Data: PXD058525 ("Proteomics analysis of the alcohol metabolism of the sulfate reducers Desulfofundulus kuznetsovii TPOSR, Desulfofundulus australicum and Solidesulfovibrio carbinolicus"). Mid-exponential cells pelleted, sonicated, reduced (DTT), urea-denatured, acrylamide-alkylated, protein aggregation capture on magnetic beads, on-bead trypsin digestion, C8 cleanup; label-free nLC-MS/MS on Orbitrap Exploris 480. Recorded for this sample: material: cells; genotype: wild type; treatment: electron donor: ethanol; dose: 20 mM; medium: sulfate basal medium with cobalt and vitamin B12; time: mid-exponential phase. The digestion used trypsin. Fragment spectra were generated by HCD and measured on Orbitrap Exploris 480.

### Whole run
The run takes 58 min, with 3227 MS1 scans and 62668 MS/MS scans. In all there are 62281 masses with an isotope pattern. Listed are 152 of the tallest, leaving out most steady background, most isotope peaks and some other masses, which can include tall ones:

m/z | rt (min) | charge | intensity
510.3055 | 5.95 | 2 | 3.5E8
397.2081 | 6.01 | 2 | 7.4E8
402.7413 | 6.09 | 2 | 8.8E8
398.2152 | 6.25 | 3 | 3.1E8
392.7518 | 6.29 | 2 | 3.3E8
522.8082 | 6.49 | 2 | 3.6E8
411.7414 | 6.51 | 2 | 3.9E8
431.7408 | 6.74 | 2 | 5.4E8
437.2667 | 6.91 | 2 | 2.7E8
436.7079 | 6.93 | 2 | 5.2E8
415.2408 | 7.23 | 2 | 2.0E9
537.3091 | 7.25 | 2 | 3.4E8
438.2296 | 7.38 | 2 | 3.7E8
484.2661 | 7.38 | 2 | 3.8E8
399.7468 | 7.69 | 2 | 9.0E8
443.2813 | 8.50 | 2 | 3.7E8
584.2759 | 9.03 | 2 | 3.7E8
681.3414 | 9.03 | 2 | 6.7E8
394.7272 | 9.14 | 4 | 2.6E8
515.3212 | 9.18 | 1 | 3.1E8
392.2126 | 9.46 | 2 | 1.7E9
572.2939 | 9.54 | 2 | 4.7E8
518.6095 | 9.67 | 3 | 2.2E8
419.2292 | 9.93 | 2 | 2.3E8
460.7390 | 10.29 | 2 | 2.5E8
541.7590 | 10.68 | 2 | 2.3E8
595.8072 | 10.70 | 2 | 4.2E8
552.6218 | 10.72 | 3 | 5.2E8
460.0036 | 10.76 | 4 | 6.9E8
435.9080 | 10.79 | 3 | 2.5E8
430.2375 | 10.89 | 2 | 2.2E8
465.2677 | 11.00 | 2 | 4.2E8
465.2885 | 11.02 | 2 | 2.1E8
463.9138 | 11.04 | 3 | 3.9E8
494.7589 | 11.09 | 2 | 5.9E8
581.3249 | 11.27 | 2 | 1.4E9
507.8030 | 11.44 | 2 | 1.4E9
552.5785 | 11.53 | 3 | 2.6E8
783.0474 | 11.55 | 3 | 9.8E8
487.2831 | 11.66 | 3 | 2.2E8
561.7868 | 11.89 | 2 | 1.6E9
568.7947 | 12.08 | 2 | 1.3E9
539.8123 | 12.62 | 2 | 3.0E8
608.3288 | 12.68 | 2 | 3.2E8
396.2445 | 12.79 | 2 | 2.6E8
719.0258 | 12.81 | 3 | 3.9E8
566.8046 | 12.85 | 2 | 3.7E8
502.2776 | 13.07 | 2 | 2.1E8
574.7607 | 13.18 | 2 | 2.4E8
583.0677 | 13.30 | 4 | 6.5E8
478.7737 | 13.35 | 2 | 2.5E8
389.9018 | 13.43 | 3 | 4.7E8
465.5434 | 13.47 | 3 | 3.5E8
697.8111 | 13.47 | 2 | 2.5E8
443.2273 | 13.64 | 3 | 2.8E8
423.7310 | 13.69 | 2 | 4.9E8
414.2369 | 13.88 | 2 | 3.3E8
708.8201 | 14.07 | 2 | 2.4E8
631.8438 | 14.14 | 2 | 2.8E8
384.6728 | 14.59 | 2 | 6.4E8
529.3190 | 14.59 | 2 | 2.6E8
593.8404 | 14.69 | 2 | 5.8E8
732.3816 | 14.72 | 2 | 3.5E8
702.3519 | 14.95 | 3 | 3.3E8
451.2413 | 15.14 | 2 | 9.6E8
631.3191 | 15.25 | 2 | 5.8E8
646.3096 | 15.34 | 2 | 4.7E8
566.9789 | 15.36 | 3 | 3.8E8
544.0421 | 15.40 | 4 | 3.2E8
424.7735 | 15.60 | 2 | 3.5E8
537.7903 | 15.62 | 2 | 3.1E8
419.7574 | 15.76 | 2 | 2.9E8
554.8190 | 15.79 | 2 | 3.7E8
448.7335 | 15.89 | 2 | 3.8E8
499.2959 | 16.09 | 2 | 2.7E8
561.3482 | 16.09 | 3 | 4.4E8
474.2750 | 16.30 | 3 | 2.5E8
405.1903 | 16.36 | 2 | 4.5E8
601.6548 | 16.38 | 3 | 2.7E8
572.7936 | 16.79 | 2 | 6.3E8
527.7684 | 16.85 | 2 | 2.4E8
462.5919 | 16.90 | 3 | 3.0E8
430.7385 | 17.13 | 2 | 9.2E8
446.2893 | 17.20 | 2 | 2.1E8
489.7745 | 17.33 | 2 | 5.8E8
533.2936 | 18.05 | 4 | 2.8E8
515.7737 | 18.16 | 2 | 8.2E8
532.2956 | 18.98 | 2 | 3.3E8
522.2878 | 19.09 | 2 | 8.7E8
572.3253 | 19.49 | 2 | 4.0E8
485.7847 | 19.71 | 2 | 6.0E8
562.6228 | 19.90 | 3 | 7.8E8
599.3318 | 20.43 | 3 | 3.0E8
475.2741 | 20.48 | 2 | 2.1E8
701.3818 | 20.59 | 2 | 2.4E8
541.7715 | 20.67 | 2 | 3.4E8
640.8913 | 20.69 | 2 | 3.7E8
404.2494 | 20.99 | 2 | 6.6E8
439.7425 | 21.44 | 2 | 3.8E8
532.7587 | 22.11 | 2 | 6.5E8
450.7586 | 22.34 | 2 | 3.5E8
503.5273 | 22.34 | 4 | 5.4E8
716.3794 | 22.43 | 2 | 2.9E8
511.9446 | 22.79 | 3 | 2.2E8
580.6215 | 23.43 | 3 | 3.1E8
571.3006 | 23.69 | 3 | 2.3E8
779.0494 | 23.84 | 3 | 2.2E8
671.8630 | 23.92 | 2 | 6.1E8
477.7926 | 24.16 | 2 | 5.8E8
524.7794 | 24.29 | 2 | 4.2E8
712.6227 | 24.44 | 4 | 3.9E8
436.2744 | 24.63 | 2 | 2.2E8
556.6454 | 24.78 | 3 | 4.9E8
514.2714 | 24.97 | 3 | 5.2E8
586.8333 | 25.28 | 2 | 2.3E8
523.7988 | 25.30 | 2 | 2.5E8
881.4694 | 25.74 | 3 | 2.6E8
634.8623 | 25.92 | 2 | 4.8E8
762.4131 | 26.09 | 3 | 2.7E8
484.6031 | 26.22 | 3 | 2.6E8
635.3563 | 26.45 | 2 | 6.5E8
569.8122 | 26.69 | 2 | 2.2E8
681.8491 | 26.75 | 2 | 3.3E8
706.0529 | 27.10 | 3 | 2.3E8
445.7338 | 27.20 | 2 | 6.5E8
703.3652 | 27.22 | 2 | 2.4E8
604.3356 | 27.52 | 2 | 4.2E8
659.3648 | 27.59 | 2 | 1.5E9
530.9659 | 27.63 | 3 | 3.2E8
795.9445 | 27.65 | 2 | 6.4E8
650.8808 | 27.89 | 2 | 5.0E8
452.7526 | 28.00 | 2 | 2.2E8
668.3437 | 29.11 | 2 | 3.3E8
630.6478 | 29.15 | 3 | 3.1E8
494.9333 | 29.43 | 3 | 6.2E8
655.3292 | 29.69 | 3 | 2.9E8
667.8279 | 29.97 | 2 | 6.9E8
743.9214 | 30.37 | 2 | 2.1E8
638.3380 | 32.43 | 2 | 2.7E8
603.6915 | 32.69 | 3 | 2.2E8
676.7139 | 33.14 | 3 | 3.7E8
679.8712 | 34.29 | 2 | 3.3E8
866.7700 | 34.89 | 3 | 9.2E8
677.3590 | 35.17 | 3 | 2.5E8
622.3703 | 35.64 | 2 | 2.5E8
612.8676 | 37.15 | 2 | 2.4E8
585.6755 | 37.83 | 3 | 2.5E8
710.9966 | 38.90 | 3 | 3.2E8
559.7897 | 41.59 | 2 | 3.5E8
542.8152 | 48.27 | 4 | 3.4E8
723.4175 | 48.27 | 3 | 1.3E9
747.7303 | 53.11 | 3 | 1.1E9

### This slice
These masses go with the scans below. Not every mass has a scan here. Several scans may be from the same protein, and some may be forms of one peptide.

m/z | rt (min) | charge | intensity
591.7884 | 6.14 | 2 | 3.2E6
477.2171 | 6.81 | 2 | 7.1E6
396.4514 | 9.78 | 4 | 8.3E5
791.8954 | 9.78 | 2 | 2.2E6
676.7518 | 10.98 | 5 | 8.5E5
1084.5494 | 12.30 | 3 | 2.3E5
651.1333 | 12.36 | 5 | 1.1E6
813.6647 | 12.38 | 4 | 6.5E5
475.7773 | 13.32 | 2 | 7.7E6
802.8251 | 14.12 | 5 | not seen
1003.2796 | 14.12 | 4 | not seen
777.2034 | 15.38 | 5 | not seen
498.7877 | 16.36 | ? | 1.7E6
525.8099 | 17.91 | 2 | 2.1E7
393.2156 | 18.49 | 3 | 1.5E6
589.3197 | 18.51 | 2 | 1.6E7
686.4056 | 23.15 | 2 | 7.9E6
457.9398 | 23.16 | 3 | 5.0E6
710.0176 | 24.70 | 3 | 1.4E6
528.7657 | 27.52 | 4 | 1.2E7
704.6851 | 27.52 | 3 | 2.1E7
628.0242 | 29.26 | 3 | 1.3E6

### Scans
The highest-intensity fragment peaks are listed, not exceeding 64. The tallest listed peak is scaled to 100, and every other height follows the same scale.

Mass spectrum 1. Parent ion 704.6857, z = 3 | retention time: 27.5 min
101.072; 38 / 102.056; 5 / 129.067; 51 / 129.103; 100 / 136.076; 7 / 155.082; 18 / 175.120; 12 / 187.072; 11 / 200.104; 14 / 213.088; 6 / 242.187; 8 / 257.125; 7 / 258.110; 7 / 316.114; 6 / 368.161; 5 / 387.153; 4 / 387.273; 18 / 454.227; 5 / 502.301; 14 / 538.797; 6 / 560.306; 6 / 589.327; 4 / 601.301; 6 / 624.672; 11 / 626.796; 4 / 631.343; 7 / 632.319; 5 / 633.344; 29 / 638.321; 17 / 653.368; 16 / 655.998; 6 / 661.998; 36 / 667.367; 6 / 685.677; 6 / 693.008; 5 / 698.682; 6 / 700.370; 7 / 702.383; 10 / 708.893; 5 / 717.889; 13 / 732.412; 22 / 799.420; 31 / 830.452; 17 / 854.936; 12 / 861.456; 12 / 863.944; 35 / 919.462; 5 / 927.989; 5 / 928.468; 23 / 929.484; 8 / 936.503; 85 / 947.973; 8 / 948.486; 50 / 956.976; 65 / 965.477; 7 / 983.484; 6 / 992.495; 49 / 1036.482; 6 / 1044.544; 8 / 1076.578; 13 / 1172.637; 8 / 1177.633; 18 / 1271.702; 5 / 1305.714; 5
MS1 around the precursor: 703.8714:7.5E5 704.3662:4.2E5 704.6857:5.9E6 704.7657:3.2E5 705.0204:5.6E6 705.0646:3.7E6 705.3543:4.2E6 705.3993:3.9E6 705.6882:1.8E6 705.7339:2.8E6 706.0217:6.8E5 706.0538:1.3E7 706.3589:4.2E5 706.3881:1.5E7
Ion assignments: 175.12 -> y(1), 387.27 -> y(3), 502.30 -> y(4), 633.34 -> y(5), 732.41 -> y(6), 861.46 -> y(7), 948.49 -> y(8), 1076.58 -> y(9), 538.80 -> y(9)++, 1177.63 -> y(10), 653.37 -> y(11)++, 717.89 -> y(12)++, 799.42 -> y(13)++, 863.94 -> y(14)++, 928.47 -> y(15)++, 956.98 -> y(16)++, 638.32 -> y(16)+++, 992.50 -> y(17)++, 662.00 -> y(17)+++, 685.68 -> y(18)+++, 129.07 -> b(2), 200.10 -> b(3), 257.13 -> b(4), 854.94 -> y(14)-H2O++, 919.46 -> y(15)-H2O++, 947.97 -> y(16)-H2O++, 983.48 -> y(17)-H2O++, 368.16 -> b(5)-H2O, 101.07 -> a(2), 698.68 -> p-H2O+++, 187.07 -> internal GE, 258.11 -> internal AGE, 316.11 -> internal GEE, 387.15 -> internal AGEE, 102.06 -> immonium E, 136.08 -> immonium Y
Ranking:
* GAAGEEYEKTKSEVMDVLR, 99%
Protein: Clp protease ClpC (C3Y92_06035, A0A4P6HI48, Solidesulfovibrio carbinolicus)
Likely co-fragmented peptide: IKPDLQFVKDVQAAGGEAVK [z=3] - 242.19 -> b(2), 560.31 -> y(6), 631.34 -> y(7), 702.38 -> y(8), 1044.54 -> y(11), 1172.64 -> y(12), 1271.70 -> y(13)

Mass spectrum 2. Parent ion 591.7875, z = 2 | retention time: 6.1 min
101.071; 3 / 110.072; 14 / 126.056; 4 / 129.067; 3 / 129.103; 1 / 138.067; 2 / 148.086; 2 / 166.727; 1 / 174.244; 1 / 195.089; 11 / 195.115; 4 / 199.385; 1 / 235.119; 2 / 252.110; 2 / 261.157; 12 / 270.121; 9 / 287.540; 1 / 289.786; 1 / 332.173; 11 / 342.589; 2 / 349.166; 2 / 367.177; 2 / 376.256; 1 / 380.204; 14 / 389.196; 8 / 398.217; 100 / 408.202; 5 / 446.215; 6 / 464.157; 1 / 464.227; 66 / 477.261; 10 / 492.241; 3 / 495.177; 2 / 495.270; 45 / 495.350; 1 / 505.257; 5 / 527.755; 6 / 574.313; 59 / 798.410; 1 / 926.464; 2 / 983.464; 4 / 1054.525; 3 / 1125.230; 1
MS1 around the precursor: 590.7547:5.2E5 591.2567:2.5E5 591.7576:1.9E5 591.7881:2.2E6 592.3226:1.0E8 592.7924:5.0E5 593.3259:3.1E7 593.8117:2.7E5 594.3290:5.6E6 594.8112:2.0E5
Relative to scan 1, the neutral mass is about 929.47 Da lighter. The peaks in common include that scan's b(2). Moved by the same mass, divided by the ion's charge: scan 1's y(16)++ to 492.24 (y(8)++ here), y(17)++ to 527.76 (y(9)++ here).
Ion assignments: 376.26 -> y(3), 926.46 -> y(7), 983.46 -> y(8), 492.24 -> y(8)++, 1054.53 -> y(9), 527.76 -> y(9)++, 129.07 -> b(2), 129.10 -> y(1)-H2O, 101.07 -> a(2)
Ranking:
* GAAGEEYEKTK, 90%
Protein: Clp protease ClpC (C3Y92_06035, A0A4P6HI48, Solidesulfovibrio carbinolicus)

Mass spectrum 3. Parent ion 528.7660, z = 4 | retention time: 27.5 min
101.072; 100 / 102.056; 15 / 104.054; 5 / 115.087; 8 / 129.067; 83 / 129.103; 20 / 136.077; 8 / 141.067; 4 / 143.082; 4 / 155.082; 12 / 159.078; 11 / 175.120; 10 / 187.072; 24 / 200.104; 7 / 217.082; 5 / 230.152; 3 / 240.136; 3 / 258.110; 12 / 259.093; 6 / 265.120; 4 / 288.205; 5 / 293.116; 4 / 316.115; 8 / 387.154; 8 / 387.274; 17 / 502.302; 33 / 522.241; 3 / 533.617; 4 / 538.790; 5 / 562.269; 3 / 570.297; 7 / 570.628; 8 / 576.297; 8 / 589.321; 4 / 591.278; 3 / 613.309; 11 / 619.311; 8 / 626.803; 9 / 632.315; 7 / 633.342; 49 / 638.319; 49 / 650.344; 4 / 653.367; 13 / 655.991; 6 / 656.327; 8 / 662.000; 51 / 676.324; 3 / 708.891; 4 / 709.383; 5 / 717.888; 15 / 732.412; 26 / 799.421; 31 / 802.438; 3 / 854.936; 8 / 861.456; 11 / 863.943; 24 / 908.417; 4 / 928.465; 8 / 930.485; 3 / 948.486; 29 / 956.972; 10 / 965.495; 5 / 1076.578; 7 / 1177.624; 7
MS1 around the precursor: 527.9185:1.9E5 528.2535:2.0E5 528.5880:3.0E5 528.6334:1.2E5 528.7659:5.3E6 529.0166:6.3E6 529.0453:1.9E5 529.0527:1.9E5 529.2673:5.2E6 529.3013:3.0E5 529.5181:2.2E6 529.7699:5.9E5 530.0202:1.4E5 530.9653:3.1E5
Same neutral mass as scan 1, at another charge and at about the same time. The peaks in common include that scan's y(11)++, y(12)++, y(13)++, y(14)++, y(15)++, y(16)++, y(16)+++ and y(17)+++.
Ion assignments: 175.12 -> y(1), 288.21 -> y(2), 387.27 -> y(3), 502.30 -> y(4), 633.34 -> y(5), 732.41 -> y(6), 861.46 -> y(7), 948.49 -> y(8), 1076.58 -> y(9), 538.79 -> y(9)++, 1177.62 -> y(10), 589.32 -> y(10)++, 653.37 -> y(11)++, 717.89 -> y(12)++, 799.42 -> y(13)++, 863.94 -> y(14)++, 576.30 -> y(14)+++, 928.47 -> y(15)++, 619.31 -> y(15)+++, 956.97 -> y(16)++, 638.32 -> y(16)+++, 662.00 -> y(17)+++, 129.07 -> b(2), 200.10 -> b(3), 930.49 -> y(8)-H2O, 854.94 -> y(14)-H2O++, 101.07 -> a(2), 115.09 -> internal AA-CO, 143.08 -> internal AA, 159.08 -> internal GE-CO, 187.07 -> internal GE, 217.08 -> internal SE, 230.15 -> internal KT, 258.11 -> internal AGE, 259.09 -> internal EE, 265.12 -> internal EY-CO, 293.12 -> internal EY, 316.12 -> internal GEE, 387.15 -> internal AGEE, 102.06 -> immonium E, 104.05 -> immonium M, 136.08 -> immonium Y
Ranking:
* GAAGEEYEKTKSEVMDVLR, 99%
Protein: Clp protease ClpC (C3Y92_06035, A0A4P6HI48, Solidesulfovibrio carbinolicus)

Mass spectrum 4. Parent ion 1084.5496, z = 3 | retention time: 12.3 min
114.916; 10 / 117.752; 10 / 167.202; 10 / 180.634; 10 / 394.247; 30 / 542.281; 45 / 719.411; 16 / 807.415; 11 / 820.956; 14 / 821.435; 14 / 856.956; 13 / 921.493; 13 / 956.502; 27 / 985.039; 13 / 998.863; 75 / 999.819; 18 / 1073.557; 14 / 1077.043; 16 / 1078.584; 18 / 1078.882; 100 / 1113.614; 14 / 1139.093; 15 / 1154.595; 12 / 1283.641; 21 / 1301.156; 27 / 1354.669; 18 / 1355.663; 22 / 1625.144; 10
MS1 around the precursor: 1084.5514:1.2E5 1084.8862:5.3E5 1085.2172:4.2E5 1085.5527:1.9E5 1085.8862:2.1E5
Ion assignments: 542.28 -> y(10)++, 1154.60 -> y(11), 1283.64 -> y(12), 1354.67 -> y(13), 1301.16 -> y(25)++, 1073.56 -> b(10), 807.42 -> b(15)++, 1078.88 -> p-NH3+++, 394.25 -> internal PPAK, 1355.66 -> y(13) isotope
Ranking:
* QEPPAKPVEPEKPDAANVAEAPPSDESKPAR, 60%
Protein: Clp protease ClpC (C3Y92_06035, A0A4P6HI48, Solidesulfovibrio carbinolicus), if the peptide is right

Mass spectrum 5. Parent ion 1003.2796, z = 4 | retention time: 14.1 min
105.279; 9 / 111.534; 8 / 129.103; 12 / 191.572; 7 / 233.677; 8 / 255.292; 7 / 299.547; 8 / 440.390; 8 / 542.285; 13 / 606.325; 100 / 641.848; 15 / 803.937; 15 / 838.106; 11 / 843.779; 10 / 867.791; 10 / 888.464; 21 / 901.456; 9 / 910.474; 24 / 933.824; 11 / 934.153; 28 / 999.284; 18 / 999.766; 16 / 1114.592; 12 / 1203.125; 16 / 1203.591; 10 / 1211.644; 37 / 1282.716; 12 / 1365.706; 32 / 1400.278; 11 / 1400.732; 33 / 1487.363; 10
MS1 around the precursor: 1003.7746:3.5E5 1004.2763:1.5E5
Ion assignments: 1114.59 -> y(10), 1211.64 -> y(11), 606.33 -> y(11)++, 641.85 -> y(12)++, 910.47 -> y(26)+++, 888.46 -> b(7), 803.94 -> b(14)++, 933.82 -> b(26)+++, 129.10 -> y(1)-H2O, 934.15 -> b(26)+++ isotope
Ranking:
* VVFERQEPPAKPVEPEKPDAANVAEAPPSDESKPARK, 60%
Protein: Clp protease ClpC (C3Y92_06035, A0A4P6HI48, Solidesulfovibrio carbinolicus), if the peptide is right

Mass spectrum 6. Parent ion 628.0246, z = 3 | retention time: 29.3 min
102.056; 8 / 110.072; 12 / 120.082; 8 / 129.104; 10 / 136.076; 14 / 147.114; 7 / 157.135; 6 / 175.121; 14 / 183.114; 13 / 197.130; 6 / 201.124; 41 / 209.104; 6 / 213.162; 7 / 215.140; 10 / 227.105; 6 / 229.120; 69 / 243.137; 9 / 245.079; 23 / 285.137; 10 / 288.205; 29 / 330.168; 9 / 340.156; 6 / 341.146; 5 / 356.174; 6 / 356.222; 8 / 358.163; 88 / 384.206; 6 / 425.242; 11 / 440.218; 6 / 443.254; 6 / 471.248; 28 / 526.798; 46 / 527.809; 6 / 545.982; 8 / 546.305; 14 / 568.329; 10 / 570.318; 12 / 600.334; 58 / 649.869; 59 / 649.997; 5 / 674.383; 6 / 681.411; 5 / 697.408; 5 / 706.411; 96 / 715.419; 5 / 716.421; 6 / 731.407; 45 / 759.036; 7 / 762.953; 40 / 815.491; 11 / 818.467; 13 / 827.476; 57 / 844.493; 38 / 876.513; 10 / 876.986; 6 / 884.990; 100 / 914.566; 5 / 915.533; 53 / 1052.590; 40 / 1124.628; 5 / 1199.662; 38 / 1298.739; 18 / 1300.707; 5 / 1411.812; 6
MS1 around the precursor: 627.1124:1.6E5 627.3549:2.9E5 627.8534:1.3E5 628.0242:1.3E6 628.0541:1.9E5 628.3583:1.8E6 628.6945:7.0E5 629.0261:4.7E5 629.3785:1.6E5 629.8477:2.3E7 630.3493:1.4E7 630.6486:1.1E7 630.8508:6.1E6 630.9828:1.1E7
Ion assignments: 175.12 -> y(1), 288.21 -> y(2), 674.38 -> y(5), 731.41 -> y(6), 844.49 -> y(7), 915.53 -> y(8), 1052.59 -> y(9), 526.80 -> y(9)++, 1199.66 -> y(10), 600.33 -> y(10)++, 1298.74 -> y(11), 649.87 -> y(11)++, 1411.81 -> y(12), 706.41 -> y(12)++, 762.95 -> y(13)++, 827.48 -> y(14)++, 884.99 -> y(15)++, 229.12 -> b(2), 358.16 -> b(3), 471.25 -> b(4), 697.41 -> y(12)-H2O++, 818.47 -> y(14)-H2O++, 340.16 -> b(3)-H2O, 201.12 -> a(2), 330.17 -> a(3), 443.25 -> a(4), 209.10 -> internal HA, 213.16 -> internal IV, 215.14 -> internal EI-CO, 243.14 -> internal EI, 245.08 -> internal DE, 285.14 -> internal FH, 356.17 -> internal FHA, 356.22 -> internal EII, 384.21 -> internal VFH, 102.06 -> immonium E, 110.07 -> immonium H, 120.08 -> immonium F
Ranking:
* IDEIIVFHALGKEEIR, 99%
Protein: Clp protease ClpC (C3Y92_06035, A0A4P6HI48, Solidesulfovibrio carbinolicus)

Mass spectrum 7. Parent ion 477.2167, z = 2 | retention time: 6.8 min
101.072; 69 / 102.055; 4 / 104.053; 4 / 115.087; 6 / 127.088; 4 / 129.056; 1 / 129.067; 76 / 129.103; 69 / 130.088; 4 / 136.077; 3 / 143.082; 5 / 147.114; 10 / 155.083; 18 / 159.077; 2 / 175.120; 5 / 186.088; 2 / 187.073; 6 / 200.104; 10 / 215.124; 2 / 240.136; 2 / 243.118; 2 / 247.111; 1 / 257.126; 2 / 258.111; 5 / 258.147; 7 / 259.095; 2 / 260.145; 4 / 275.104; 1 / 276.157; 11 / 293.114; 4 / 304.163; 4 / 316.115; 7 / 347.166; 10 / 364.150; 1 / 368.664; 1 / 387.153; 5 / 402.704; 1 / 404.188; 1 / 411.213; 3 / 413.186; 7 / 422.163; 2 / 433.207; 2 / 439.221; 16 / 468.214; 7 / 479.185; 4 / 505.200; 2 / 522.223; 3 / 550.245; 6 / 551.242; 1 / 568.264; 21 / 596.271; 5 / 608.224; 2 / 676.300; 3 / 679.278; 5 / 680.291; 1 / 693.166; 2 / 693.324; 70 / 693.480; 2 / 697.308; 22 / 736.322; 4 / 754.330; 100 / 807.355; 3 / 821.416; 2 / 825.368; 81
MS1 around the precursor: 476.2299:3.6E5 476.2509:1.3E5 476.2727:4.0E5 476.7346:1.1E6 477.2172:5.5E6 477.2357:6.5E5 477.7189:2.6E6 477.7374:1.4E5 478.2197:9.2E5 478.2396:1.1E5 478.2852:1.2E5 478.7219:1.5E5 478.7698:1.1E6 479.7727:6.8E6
Against scan 2, this peptide measures about 229.14 Da lighter. Shared peaks include that scan's b(2). Shifted by that mass, divided by the ion's charge: that scan's y(3) to 147.11 (y(1) here), y(7) to 697.31 (y(5) here), y(8) to 754.33 (y(6) here), y(9) to 825.37 (y(7) here), y(9)++ to 413.19 (y(7)++ here).
Ion assignments: 147.11 -> y(1), 276.16 -> y(2), 439.22 -> y(3), 568.26 -> y(4), 697.31 -> y(5), 754.33 -> y(6), 825.37 -> y(7), 413.19 -> y(7)++, 129.07 -> b(2), 200.10 -> b(3), 257.13 -> b(4), 129.10 -> y(1)-H2O, 130.09 -> y(1)-NH3, 258.15 -> y(2)-H2O, 551.24 -> y(4)-NH3, 736.32 -> y(6)-H2O, 368.66 -> y(6)-H2O++, 807.36 -> y(7)-H2O, 101.07 -> a(2), 468.21 -> p-H2O++, 115.09 -> internal AA-CO, 143.08 -> internal AA, 159.08 -> internal GE-CO, 187.07 -> internal GE, 258.11 -> internal AGE, 259.10 -> internal EE, 275.10 -> internal EY-H2O, 293.11 -> internal EY, 316.12 -> internal GEE, 387.15 -> internal AGEE, 102.06 -> immonium E, 136.08 -> immonium Y
Ranking:
* GAAGEEYEK, 99%
Protein: Clp protease ClpC (C3Y92_06035, A0A4P6HI48, Solidesulfovibrio carbinolicus)

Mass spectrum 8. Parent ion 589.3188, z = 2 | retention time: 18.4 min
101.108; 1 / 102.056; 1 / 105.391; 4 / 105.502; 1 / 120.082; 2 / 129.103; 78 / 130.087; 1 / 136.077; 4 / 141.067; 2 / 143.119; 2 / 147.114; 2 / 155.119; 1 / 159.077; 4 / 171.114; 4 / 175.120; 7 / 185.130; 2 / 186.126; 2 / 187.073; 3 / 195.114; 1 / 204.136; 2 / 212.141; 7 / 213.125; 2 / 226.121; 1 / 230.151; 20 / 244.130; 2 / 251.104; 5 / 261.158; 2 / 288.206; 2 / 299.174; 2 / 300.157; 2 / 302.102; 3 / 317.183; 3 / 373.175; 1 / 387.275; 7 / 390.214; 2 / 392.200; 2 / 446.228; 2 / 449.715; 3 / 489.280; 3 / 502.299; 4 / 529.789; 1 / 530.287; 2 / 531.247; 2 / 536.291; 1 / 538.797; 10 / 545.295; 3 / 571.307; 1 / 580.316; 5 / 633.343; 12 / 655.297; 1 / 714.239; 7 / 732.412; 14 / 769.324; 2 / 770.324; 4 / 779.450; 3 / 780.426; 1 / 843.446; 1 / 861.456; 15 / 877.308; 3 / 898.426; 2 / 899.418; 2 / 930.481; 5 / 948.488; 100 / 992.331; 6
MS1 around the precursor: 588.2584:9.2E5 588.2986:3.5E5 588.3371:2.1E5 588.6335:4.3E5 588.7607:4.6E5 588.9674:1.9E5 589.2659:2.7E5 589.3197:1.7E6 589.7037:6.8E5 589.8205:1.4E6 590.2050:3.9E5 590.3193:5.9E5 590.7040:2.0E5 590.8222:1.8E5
Compared with scan 3, this peptide measures about 934.41 Da lighter. Recurring here: scan 3's y(2), y(3), y(4), y(5), y(6), y(7), y(8) and y(9)++.
Ion assignments: 175.12 -> y(1), 288.21 -> y(2), 387.28 -> y(3), 502.30 -> y(4), 633.34 -> y(5), 732.41 -> y(6), 861.46 -> y(7), 948.49 -> y(8), 538.80 -> y(9)++, 230.15 -> b(2), 317.18 -> b(3), 446.23 -> b(4), 545.30 -> b(5), 843.45 -> y(7)-H2O, 930.48 -> y(8)-H2O, 529.79 -> y(9)-H2O++, 530.29 -> y(9)-NH3++, 212.14 -> b(2)-H2O, 213.13 -> b(2)-NH3, 299.17 -> b(3)-H2O, 300.16 -> b(3)-NH3, 580.32 -> p-H2O++, 101.11 -> immonium K, 102.06 -> immonium E
Ranking:
* TKSEVMDVLR, 99%
Protein: Clp protease ClpC (C3Y92_06035, A0A4P6HI48, Solidesulfovibrio carbinolicus)

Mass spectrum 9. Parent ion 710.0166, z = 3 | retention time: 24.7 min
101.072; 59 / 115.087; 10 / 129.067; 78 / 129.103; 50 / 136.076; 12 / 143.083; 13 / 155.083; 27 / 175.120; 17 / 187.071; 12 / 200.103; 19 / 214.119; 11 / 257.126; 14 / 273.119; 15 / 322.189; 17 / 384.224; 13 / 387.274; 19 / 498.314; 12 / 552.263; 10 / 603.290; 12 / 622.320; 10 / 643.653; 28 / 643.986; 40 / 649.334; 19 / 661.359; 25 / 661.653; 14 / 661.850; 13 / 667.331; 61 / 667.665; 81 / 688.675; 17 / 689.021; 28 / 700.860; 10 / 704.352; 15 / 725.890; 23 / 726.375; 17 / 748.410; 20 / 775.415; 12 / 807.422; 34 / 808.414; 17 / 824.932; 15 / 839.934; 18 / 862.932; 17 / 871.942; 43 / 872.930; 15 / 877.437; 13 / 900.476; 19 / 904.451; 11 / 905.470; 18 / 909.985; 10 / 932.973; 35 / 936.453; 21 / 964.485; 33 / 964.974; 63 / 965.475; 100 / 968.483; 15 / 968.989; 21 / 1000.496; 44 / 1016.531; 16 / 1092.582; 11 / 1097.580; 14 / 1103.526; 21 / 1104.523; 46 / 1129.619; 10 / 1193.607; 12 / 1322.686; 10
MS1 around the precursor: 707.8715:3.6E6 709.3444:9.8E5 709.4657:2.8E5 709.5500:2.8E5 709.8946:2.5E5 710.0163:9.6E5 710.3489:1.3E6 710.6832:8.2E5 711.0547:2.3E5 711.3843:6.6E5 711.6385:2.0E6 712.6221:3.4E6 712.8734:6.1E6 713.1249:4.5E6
Compared with scan 1, this peptide measures about 15.99 Da heavier. Shared peaks include that scan's b(2), b(3), b(4), y(1) and y(3). Shifted by that mass: that scan's y(5) to 649.33, y(6) to 748.41, y(7) to 877.44, y(8) to 964.49, y(9) to 1092.58.
Ion assignments: 175.12 -> y(1), 387.27 -> y(3), 649.33 -> y(5), 748.41 -> y(6), 877.44 -> y(7), 964.49 -> y(8), 1092.58 -> y(9), 1193.61 -> y(10), 661.36 -> y(11)++, 725.89 -> y(12)++, 807.42 -> y(13)++, 871.94 -> y(14)++, 936.45 -> y(15)++, 964.97 -> y(16)++, 643.65 -> y(16)+++, 1000.50 -> y(17)++, 667.33 -> y(17)+++, 129.07 -> b(2), 200.10 -> b(3), 257.13 -> b(4), 775.42 -> y(13)-CH4SO++, 862.93 -> y(14)-H2O++, 932.97 -> y(16)-CH4SO++, 101.07 -> a(2), 704.35 -> p-NH3+++, 136.08 -> immonium Y, 643.99 -> y(16)+++ isotope, 667.67 -> y(17)+++ isotope, 965.48 -> y(16)++ isotope
Ranking:
* GAAGEEYEKTKSEVM(+15.99)DVLR, 99%
Protein: Clp protease ClpC (C3Y92_06035, A0A4P6HI48, Solidesulfovibrio carbinolicus)

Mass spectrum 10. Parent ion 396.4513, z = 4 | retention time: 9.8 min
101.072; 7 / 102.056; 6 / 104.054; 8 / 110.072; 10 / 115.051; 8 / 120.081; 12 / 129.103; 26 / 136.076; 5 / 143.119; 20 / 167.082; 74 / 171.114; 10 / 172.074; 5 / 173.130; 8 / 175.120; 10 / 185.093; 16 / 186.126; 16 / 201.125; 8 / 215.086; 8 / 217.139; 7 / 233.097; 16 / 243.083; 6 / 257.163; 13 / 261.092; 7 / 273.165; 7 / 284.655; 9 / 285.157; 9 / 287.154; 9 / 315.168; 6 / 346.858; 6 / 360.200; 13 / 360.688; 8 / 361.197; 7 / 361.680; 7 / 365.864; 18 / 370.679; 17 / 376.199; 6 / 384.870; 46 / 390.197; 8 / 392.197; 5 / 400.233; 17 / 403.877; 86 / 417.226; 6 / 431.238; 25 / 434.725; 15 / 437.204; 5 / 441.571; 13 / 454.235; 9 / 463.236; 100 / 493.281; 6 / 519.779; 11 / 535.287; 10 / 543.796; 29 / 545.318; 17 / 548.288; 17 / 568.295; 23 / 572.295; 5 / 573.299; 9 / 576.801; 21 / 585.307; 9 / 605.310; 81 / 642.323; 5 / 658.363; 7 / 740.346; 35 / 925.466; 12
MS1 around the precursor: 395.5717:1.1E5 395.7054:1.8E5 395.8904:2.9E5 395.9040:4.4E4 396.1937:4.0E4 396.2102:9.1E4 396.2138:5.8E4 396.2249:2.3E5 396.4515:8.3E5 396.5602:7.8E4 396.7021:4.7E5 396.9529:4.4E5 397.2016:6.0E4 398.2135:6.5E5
Ion assignments: 175.12 -> y(1), 360.20 -> y(3), 431.24 -> y(4), 568.30 -> y(5), 284.66 -> y(5)++, 740.35 -> y(7), 370.68 -> y(7)++, 434.73 -> y(8)++, 925.47 -> y(9), 463.24 -> y(9)++, 519.78 -> y(10)++, 346.86 -> y(10)+++, 548.29 -> y(11)++, 365.86 -> y(11)+++, 576.80 -> y(12)++, 384.87 -> y(12)+++, 605.31 -> y(13)++, 403.88 -> y(13)+++, 441.57 -> y(14)+++, 261.09 -> b(2), 454.24 -> y(9)-H2O++, 243.08 -> b(2)-H2O, 102.06 -> a(1), 233.10 -> a(2), 392.20 -> p-NH3++++, 115.05 -> internal GG, 143.12 -> internal LG-CO, 171.11 -> internal LG, 172.07 -> internal GGG, 186.13 -> internal GK, 285.16 -> internal LGGG, 104.05 -> immonium M, 110.07 -> immonium H
Ranking:
* EMLGGGIGKGDHANAR, 99%
Protein: Clp protease ClpC (C3Y92_06035, A0A4P6HI48, Solidesulfovibrio carbinolicus)

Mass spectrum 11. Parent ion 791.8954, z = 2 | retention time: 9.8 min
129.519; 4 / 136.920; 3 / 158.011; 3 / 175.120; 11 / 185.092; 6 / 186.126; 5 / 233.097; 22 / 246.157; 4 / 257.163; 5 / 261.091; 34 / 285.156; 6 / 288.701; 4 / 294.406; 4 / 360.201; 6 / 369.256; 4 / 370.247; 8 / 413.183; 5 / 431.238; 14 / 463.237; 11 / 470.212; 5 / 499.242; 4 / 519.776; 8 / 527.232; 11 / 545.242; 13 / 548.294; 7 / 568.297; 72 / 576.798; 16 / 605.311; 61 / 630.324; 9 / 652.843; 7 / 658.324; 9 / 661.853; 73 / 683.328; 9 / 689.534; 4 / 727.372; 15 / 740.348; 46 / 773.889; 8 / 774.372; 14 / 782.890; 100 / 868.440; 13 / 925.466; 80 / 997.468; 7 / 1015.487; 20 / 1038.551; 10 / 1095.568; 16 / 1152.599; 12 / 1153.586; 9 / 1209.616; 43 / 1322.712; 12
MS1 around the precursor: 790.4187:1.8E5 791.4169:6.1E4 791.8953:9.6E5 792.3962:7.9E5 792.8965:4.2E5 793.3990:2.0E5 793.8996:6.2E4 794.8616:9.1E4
The same neutral mass as scan 10, in a different charge state and at about the same time. Shared peaks include that scan's y(5), y(7), y(9), y(9)++, y(10)++, y(11)++, y(12)++ and y(13)++.
Ion assignments: 175.12 -> y(1), 246.16 -> y(2), 360.20 -> y(3), 431.24 -> y(4), 568.30 -> y(5), 683.33 -> y(6), 740.35 -> y(7), 868.44 -> y(8), 925.47 -> y(9), 463.24 -> y(9)++, 1038.55 -> y(10), 519.78 -> y(10)++, 1095.57 -> y(11), 548.29 -> y(11)++, 1152.60 -> y(12), 576.80 -> y(12)++, 1209.62 -> y(13), 605.31 -> y(13)++, 1322.71 -> y(14), 661.85 -> y(14)++, 727.37 -> y(15)++, 261.09 -> b(2), 545.24 -> b(6), 658.32 -> b(7), 1015.49 -> b(11), 652.84 -> y(14)-H2O++, 413.18 -> b(4)-H2O, 470.21 -> b(5)-H2O, 527.23 -> b(6)-H2O, 499.24 -> b(11)-H2O++, 233.10 -> a(2), 782.89 -> p-H2O++, 186.13 -> internal GK, 285.16 -> internal LGGG
Ranking:
* EMLGGGIGKGDHANAR, 99%
Protein: Clp protease ClpC (C3Y92_06035, A0A4P6HI48, Solidesulfovibrio carbinolicus)

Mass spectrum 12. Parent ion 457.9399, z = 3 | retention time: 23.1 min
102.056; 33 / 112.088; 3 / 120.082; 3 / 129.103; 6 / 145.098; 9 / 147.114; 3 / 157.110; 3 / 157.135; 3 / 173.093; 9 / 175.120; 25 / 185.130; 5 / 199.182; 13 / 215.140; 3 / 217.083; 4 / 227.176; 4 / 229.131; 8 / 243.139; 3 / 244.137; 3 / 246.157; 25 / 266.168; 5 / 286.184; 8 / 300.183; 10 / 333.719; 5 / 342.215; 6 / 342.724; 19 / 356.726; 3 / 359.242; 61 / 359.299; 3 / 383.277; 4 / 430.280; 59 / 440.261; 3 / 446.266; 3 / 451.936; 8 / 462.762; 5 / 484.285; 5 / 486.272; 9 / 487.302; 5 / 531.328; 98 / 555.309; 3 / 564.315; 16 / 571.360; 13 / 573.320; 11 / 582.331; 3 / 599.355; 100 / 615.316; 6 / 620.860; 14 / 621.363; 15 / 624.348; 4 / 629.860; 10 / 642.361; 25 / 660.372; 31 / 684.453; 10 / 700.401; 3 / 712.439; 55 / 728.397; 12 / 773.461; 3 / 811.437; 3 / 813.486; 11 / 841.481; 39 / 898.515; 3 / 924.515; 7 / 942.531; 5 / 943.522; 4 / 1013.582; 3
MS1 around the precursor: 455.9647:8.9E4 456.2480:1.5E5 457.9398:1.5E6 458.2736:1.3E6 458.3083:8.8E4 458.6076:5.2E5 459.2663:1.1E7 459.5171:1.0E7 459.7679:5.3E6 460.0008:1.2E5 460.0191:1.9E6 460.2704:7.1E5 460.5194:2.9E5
Ion assignments: 175.12 -> y(1), 246.16 -> y(2), 359.24 -> y(3), 430.28 -> y(4), 531.33 -> y(5), 266.17 -> y(5)++, 660.37 -> y(6), 773.46 -> y(7), 573.32 -> y(10)++, 629.86 -> y(11)++, 227.18 -> b(2), 383.28 -> b(3), 599.36 -> b(5), 300.18 -> b(5)++, 712.44 -> b(6), 356.73 -> b(6)++, 841.48 -> b(7), 942.53 -> b(8), 157.11 -> y(1)-H2O, 229.13 -> y(2)-NH3, 342.22 -> y(3)-NH3, 642.36 -> y(6)-H2O, 564.32 -> y(10)-H2O++, 620.86 -> y(11)-H2O++, 582.33 -> b(5)-NH3, 924.52 -> b(8)-H2O, 462.76 -> b(8)-H2O++, 199.18 -> a(2), 571.36 -> a(5), 813.49 -> a(7), 451.94 -> p-H2O+++, 145.10 -> internal TA-CO, 157.14 -> internal AL-CO, 173.09 -> internal TA, 185.13 -> internal AL, 217.08 -> internal SE, 486.27 -> internal IRSE, 102.06 -> immonium E, 112.09 -> immonium R-NH3, 621.36 -> y(11)-H2O++ isotope
Ranking:
* LIRSELETALAR, 99%
Protein: Clp protease ClpC (C3Y92_06035, A0A4P6HI48, Solidesulfovibrio carbinolicus)

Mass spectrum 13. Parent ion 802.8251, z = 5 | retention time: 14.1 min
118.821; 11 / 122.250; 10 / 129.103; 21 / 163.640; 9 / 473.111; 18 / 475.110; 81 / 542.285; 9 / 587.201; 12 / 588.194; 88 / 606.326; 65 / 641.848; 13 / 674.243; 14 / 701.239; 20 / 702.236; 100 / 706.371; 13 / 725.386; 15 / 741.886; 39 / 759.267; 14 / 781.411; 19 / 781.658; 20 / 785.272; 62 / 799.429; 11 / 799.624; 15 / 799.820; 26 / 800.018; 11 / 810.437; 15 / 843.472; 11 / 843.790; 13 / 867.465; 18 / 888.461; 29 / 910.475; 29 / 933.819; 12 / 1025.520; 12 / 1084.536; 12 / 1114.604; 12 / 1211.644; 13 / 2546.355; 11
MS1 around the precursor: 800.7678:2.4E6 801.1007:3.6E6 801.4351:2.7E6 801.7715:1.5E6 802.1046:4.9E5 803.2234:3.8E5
Ion assignments: 1114.60 -> y(10), 1211.64 -> y(11), 606.33 -> y(11)++, 641.85 -> y(12)++, 706.37 -> y(13)++, 741.89 -> y(14)++, 1025.52 -> y(20)++, 910.48 -> y(26)+++, 888.46 -> b(7), 810.44 -> b(22)+++, 933.82 -> b(26)+++, 129.10 -> y(1)-H2O, 843.47 -> b(15)-H2O++, 799.43 -> p-NH3^5, 799.62 -> p-NH3^5 isotope, 799.82 -> p-NH3^5 2nd isotope, 800.02 -> p-NH3^5 3rd isotope
Ranking:
* VVFERQEPPAKPVEPEKPDAANVAEAPPSDESKPARK, 90%
Protein: Clp protease ClpC (C3Y92_06035, A0A4P6HI48, Solidesulfovibrio carbinolicus)

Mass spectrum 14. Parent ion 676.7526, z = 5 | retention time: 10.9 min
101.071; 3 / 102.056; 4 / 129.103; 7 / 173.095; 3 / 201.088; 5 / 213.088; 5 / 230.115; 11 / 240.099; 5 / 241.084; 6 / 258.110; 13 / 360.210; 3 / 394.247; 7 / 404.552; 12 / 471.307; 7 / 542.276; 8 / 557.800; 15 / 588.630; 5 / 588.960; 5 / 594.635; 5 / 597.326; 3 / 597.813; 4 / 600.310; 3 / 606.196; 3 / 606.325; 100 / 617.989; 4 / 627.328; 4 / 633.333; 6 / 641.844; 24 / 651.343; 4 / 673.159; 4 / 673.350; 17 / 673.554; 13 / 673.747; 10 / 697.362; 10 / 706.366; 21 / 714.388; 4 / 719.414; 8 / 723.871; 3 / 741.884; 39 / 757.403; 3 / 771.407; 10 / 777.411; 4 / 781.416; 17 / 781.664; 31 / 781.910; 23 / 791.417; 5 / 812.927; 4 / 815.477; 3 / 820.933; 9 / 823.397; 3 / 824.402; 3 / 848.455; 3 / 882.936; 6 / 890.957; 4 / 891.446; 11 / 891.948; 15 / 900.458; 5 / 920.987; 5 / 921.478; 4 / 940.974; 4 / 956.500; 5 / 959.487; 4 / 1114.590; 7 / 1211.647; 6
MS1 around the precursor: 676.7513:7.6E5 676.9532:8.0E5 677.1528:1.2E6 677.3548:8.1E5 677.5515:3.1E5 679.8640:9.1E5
Compared with scan 13, this peptide measures about 630.36 Da lighter. The peaks in common include scan 13's y(10), y(11), y(11)++, y(12)++, y(13)++ and y(14)++. Shifted by that mass, divided by the ion's charge: that scan's b(22)+++ to 600.31 (b(17)+++ here).
Ion assignments: 471.31 -> y(4), 815.48 -> y(7), 1114.59 -> y(10), 557.80 -> y(10)++, 1211.65 -> y(11), 606.33 -> y(11)++, 404.55 -> y(11)+++, 641.84 -> y(12)++, 706.37 -> y(13)++, 741.88 -> y(14)++, 791.42 -> y(15)++, 258.11 -> b(2), 651.34 -> b(6), 714.39 -> b(13)++, 600.31 -> b(17)+++, 633.33 -> b(18)+++, 129.10 -> y(1)-H2O, 597.33 -> y(11)-H2O++, 597.81 -> y(11)-NH3++, 697.36 -> y(13)-H2O++, 240.10 -> b(2)-H2O, 241.08 -> b(2)-NH3, 959.49 -> b(9)-NH3, 890.96 -> b(17)-H2O++, 891.45 -> b(17)-NH3++, 940.97 -> b(18)-NH3++, 101.07 -> a(1), 230.12 -> a(2), 673.35 -> p-NH3^5, 173.10 -> internal AE-CO, 201.09 -> internal AE, 213.09 -> internal PD, 394.25 -> internal PPAK, 102.06 -> immonium E, 673.55 -> p-NH3^5 isotope, 891.95 -> b(17)-NH3++ isotope
Ranking:
* QEPPAKPVEPEKPDAANVAEAPPSDESKPARK, 90%
Protein: Clp protease ClpC (C3Y92_06035, A0A4P6HI48, Solidesulfovibrio carbinolicus)

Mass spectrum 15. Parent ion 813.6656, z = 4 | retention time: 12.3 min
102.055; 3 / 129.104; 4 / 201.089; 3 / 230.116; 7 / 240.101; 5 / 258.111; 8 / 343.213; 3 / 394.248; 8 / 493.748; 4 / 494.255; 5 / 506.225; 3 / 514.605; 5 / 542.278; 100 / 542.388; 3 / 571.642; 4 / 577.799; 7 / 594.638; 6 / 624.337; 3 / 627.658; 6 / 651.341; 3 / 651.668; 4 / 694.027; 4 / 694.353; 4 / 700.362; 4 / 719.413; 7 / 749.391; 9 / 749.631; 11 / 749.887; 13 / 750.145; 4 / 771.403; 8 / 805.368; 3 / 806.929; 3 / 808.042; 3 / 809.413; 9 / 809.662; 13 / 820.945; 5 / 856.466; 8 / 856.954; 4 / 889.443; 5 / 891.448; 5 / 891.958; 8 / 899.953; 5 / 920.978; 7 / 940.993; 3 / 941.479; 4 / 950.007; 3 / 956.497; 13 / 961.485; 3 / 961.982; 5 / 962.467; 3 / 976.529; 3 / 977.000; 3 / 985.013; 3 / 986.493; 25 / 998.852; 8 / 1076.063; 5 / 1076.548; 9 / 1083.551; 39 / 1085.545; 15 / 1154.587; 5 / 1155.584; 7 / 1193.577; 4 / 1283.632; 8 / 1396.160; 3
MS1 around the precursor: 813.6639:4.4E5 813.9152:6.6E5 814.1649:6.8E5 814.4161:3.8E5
Against scan 14, the neutral mass is about 128.09 Da lighter. Shared peaks include scan 14's b(2) and b(6). Shifted by that mass, divided by the ion's charge: that scan's y(4) to 343.21 (y(3) here), y(10) to 986.49 (y(9) here), y(10)++ to 493.75 (y(9)++ here), y(11) to 1083.55 (y(10) here), y(11)++ to 542.28 (y(10)++ here).
Ion assignments: 343.21 -> y(3), 889.44 -> y(8), 986.49 -> y(9), 493.75 -> y(9)++, 1083.55 -> y(10), 542.28 -> y(10)++, 1154.59 -> y(11), 577.80 -> y(11)++, 1283.63 -> y(12), 961.49 -> y(19)++, 998.85 -> y(29)+++, 749.39 -> y(29)++++, 258.11 -> b(2), 651.34 -> b(6), 976.53 -> b(9), 899.95 -> b(17)++, 985.01 -> b(19)++, 240.10 -> b(2)-H2O, 506.23 -> b(5)-NH3, 891.45 -> b(17)-NH3++, 940.99 -> b(18)-NH3++, 1076.06 -> b(21)-H2O++, 1076.55 -> b(21)-NH3++, 230.12 -> a(2), 809.41 -> p-NH3++++, 201.09 -> internal AE, 394.25 -> internal PPAK, 102.06 -> immonium E, 809.66 -> p-NH3++++ isotope, 961.98 -> y(19)++ isotope, 1155.58 -> y(11) isotope
Ranking:
* QEPPAKPVEPEKPDAANVAEAPPSDESKPAR, 90%
Protein: Clp protease ClpC (C3Y92_06035, A0A4P6HI48, Solidesulfovibrio carbinolicus)

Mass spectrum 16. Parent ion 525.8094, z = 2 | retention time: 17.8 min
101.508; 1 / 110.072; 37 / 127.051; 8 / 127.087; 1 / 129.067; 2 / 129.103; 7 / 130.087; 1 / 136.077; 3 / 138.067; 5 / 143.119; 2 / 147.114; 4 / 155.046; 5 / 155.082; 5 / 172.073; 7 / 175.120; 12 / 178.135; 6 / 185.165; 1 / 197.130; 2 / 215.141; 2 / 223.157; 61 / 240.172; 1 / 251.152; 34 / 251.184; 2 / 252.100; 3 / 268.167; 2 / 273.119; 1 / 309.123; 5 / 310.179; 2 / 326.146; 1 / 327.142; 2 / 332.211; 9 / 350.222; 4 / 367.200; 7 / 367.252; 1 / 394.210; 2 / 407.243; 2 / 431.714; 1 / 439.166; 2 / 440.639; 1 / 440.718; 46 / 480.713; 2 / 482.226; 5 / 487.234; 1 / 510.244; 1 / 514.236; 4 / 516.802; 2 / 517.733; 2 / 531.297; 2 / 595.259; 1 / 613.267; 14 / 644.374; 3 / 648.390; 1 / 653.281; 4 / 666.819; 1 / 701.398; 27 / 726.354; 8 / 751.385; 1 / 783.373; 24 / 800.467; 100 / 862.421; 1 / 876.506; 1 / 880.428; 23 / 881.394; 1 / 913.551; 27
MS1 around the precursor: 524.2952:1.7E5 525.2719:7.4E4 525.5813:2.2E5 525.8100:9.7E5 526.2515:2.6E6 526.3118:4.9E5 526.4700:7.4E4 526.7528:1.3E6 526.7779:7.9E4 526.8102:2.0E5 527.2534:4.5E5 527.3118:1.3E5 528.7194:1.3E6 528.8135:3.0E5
Ion assignments: 175.12 -> y(1), 531.30 -> y(4), 644.37 -> y(5), 701.40 -> y(6), 800.47 -> y(7), 913.55 -> y(8), 251.15 -> b(2), 350.22 -> b(3), 407.24 -> b(4), 648.39 -> b(6), 876.51 -> b(8), 273.12 -> y(2)-NH3, 332.21 -> b(3)-H2O, 223.16 -> a(2), 516.80 -> p-H2O++, 110.07 -> immonium H
Ranking:
* HIVGLQLDR, 99%
Protein: Clp protease ClpC (C3Y92_06035, A0A4P6HI48, Solidesulfovibrio carbinolicus)
Likely co-fragmented peptide: GNPGIMDGYK [z=2] - 147.11 -> y(1), 172.07 -> b(2), 310.18 -> y(2), 326.15 -> b(4), 367.20 -> y(3), 482.23 -> y(4), 613.27 -> y(5), 726.35 -> y(6), 783.37 -> y(7), 880.43 -> y(8)

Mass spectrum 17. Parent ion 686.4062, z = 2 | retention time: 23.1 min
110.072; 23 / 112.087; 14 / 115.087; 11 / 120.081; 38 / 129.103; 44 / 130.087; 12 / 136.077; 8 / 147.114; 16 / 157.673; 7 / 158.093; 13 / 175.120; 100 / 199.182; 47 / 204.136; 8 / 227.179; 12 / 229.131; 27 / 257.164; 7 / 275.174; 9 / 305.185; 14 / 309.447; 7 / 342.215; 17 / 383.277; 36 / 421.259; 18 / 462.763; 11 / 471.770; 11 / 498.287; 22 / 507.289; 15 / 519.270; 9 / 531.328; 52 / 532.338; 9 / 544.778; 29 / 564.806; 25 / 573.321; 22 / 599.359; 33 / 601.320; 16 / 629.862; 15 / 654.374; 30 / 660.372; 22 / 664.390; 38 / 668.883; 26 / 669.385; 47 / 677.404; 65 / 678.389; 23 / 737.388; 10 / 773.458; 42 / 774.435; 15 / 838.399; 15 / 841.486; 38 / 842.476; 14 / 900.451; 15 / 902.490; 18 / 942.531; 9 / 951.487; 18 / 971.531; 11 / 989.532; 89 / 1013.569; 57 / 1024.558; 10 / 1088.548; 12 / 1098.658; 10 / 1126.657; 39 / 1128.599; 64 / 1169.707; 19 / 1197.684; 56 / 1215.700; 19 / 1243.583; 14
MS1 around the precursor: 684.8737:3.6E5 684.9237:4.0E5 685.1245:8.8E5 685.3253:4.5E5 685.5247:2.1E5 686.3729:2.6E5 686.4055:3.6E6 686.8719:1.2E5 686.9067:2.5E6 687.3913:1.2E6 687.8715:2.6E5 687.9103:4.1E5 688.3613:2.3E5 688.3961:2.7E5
Same neutral mass as scan 12, in a different charge state and at about the same time. Recurring here: that scan's b(7), b(8), y(1), y(5), y(6), y(7), y(10)++ and y(11)++.
Ion assignments: 175.12 -> y(1), 531.33 -> y(5), 660.37 -> y(6), 773.46 -> y(7), 902.49 -> y(8), 989.53 -> y(9), 573.32 -> y(10)++, 629.86 -> y(11)++, 227.18 -> b(2), 383.28 -> b(3), 599.36 -> b(5), 841.49 -> b(7), 942.53 -> b(8), 471.77 -> b(8)++, 1013.57 -> b(9), 507.29 -> b(9)++, 1126.66 -> b(10), 1197.68 -> b(11), 158.09 -> y(1)-NH3, 229.13 -> y(2)-NH3, 342.22 -> y(3)-NH3, 971.53 -> y(9)-H2O, 1128.60 -> y(10)-NH3, 564.81 -> y(10)-NH3++, 462.76 -> b(8)-H2O++, 498.29 -> b(9)-H2O++, 199.18 -> a(2), 1098.66 -> a(10), 677.40 -> p-H2O++, 112.09 -> immonium R-NH3
Ranking:
* LIRSELETALAR, 99%
Protein: Clp protease ClpC (C3Y92_06035, A0A4P6HI48, Solidesulfovibrio carbinolicus)

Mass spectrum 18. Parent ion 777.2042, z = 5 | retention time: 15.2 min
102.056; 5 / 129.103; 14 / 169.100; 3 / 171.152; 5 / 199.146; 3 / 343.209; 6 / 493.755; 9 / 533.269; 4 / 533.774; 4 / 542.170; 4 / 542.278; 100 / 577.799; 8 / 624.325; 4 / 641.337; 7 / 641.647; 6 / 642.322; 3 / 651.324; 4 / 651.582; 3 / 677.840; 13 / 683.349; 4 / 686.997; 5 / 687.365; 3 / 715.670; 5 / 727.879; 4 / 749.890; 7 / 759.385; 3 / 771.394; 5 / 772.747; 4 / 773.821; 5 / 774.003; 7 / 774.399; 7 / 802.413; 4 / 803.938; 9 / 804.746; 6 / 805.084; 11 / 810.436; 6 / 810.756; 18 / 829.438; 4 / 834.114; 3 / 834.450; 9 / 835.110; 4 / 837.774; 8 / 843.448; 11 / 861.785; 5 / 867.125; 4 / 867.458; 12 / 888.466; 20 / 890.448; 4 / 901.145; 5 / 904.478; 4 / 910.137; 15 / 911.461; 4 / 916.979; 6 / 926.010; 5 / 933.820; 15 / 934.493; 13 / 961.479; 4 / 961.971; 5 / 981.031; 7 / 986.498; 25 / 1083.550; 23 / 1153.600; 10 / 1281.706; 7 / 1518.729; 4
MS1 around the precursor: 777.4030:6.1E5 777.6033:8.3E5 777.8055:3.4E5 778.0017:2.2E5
Relative to scan 13, this peptide measures about 128.10 Da lighter. The peaks in common include scan 13's b(7), b(22)+++ and b(26)+++. Moved by the same mass, divided by the ion's charge: that scan's y(10) to 986.50 (y(9) here), y(11) to 1083.55 (y(10) here), y(11)++ to 542.28 (y(10)++ here), y(12)++ to 577.80 (y(11)++ here), y(13)++ to 642.32 (y(12)++ here).
Ion assignments: 343.21 -> y(3), 802.41 -> y(7), 986.50 -> y(9), 493.76 -> y(9)++, 1083.55 -> y(10), 542.28 -> y(10)++, 577.80 -> y(11)++, 642.32 -> y(12)++, 677.84 -> y(13)++, 961.48 -> y(19)++, 759.39 -> y(22)+++, 199.15 -> b(2), 888.47 -> b(7), 1153.60 -> b(10), 1281.71 -> b(11), 803.94 -> b(14)++, 916.98 -> b(16)++, 981.03 -> b(17)++, 810.44 -> b(22)+++, 843.45 -> b(23)+++, 867.13 -> b(24)+++, 910.14 -> b(25)+++, 933.82 -> b(26)+++, 533.77 -> y(10)-NH3++, 533.27 -> b(9)-NH3++, 171.15 -> a(2), 169.10 -> internal PA, 102.06 -> immonium E, 867.46 -> b(24)+++ isotope
Ranking:
* VVFERQEPPAKPVEPEKPDAANVAEAPPSDESKPAR, 90%
Protein: Clp protease ClpC (C3Y92_06035, A0A4P6HI48, Solidesulfovibrio carbinolicus)

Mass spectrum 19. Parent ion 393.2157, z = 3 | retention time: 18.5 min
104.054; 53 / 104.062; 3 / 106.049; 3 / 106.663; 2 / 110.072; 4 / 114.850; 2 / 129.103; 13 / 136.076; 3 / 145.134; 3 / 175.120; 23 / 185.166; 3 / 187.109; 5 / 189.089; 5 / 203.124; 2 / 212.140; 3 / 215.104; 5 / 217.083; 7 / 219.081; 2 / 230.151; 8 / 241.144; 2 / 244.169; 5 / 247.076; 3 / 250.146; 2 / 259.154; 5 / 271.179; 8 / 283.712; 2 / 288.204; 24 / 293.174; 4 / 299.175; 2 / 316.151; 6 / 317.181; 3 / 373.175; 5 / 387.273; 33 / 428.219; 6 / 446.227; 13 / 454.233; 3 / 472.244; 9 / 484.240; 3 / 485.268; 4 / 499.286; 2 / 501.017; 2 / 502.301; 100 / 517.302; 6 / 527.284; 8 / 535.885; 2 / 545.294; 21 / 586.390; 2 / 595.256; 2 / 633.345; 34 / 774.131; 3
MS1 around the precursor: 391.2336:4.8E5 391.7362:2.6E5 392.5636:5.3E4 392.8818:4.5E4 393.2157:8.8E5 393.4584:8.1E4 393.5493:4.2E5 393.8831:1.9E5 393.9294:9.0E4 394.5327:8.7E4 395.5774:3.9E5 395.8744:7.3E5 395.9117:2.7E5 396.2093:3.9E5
The same neutral mass as scan 8, at another charge and at about the same time. Shared peaks include that scan's b(3), b(4), b(5), y(1), y(2), y(3), y(4) and y(5).
Ion assignments: 175.12 -> y(1), 288.20 -> y(2), 387.27 -> y(3), 502.30 -> y(4), 633.35 -> y(5), 230.15 -> b(2), 317.18 -> b(3), 446.23 -> b(4), 545.29 -> b(5), 271.18 -> y(2)-NH3, 212.14 -> b(2)-H2O, 299.18 -> b(3)-H2O, 428.22 -> b(4)-H2O, 215.10 -> b(4)-NH3++, 527.28 -> b(5)-H2O, 517.30 -> a(5), 189.09 -> internal SE-CO, 217.08 -> internal SE, 219.08 -> internal MD-CO, 247.08 -> internal MD, 316.15 -> internal SEV, 104.05 -> immonium M
Ranking:
* TKSEVMDVLR, 99%
Protein: Clp protease ClpC (C3Y92_06035, A0A4P6HI48, Solidesulfovibrio carbinolicus)

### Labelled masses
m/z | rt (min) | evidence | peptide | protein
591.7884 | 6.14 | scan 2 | GAAGEEYEKTK | Clp protease ClpC (A0A4P6HI48)
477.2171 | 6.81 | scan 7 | GAAGEEYEK | Clp protease ClpC (A0A4P6HI48)
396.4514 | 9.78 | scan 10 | EMLGGGIGKGDHANAR | Clp protease ClpC (A0A4P6HI48)
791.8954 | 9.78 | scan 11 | EMLGGGIGKGDHANAR | Clp protease ClpC (A0A4P6HI48)
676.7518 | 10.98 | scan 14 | QEPPAKPVEPEKPDAANVAEAPPSDESKPARK | Clp protease ClpC (A0A4P6HI48)
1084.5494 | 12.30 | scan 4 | QEPPAKPVEPEKPDAANVAEAPPSDESKPAR (uncertain) | Clp protease ClpC (A0A4P6HI48), if the peptide is right
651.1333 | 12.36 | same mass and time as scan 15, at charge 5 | QEPPAKPVEPEKPDAANVAEAPPSDESKPAR | Clp protease ClpC (A0A4P6HI48)
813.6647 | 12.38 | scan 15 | QEPPAKPVEPEKPDAANVAEAPPSDESKPAR | Clp protease ClpC (A0A4P6HI48)
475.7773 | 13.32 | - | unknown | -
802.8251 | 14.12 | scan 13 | VVFERQEPPAKPVEPEKPDAANVAEAPPSDESKPARK | Clp protease ClpC (A0A4P6HI48)
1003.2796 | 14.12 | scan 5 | VVFERQEPPAKPVEPEKPDAANVAEAPPSDESKPARK (uncertain) | Clp protease ClpC (A0A4P6HI48), if the peptide is right
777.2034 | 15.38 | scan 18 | VVFERQEPPAKPVEPEKPDAANVAEAPPSDESKPAR | Clp protease ClpC (A0A4P6HI48)
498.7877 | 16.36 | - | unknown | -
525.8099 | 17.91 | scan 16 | HIVGLQLDR | Clp protease ClpC (A0A4P6HI48)
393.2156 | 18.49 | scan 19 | TKSEVMDVLR | Clp protease ClpC (A0A4P6HI48)
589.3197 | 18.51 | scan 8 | TKSEVMDVLR | Clp protease ClpC (A0A4P6HI48)
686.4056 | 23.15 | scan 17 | LIRSELETALAR | Clp protease ClpC (A0A4P6HI48)
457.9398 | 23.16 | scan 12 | LIRSELETALAR | Clp protease ClpC (A0A4P6HI48)
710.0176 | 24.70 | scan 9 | GAAGEEYEKTKSEVM(+15.99)DVLR | Clp protease ClpC (A0A4P6HI48)
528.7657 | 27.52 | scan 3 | GAAGEEYEKTKSEVMDVLR | Clp protease ClpC (A0A4P6HI48)
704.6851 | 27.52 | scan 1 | GAAGEEYEKTKSEVMDVLR | Clp protease ClpC (A0A4P6HI48)
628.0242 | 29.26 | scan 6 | IDEIIVFHALGKEEIR | Clp protease ClpC (A0A4P6HI48)

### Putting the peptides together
- Scans 1, 2, 3, 6, 7, 8, 9, 10, 11, 12, 13, 14, 15, 16, 17, 18 and 19: 12 peptides of Clp protease ClpC (C3Y92_06035, A0A4P6HI48, Solidesulfovibrio carbinolicus). These scans cover residues 778-796, 807-831, 870-897 and 905-941 of its 949 residues. Scans 4 and 5 may belong here too.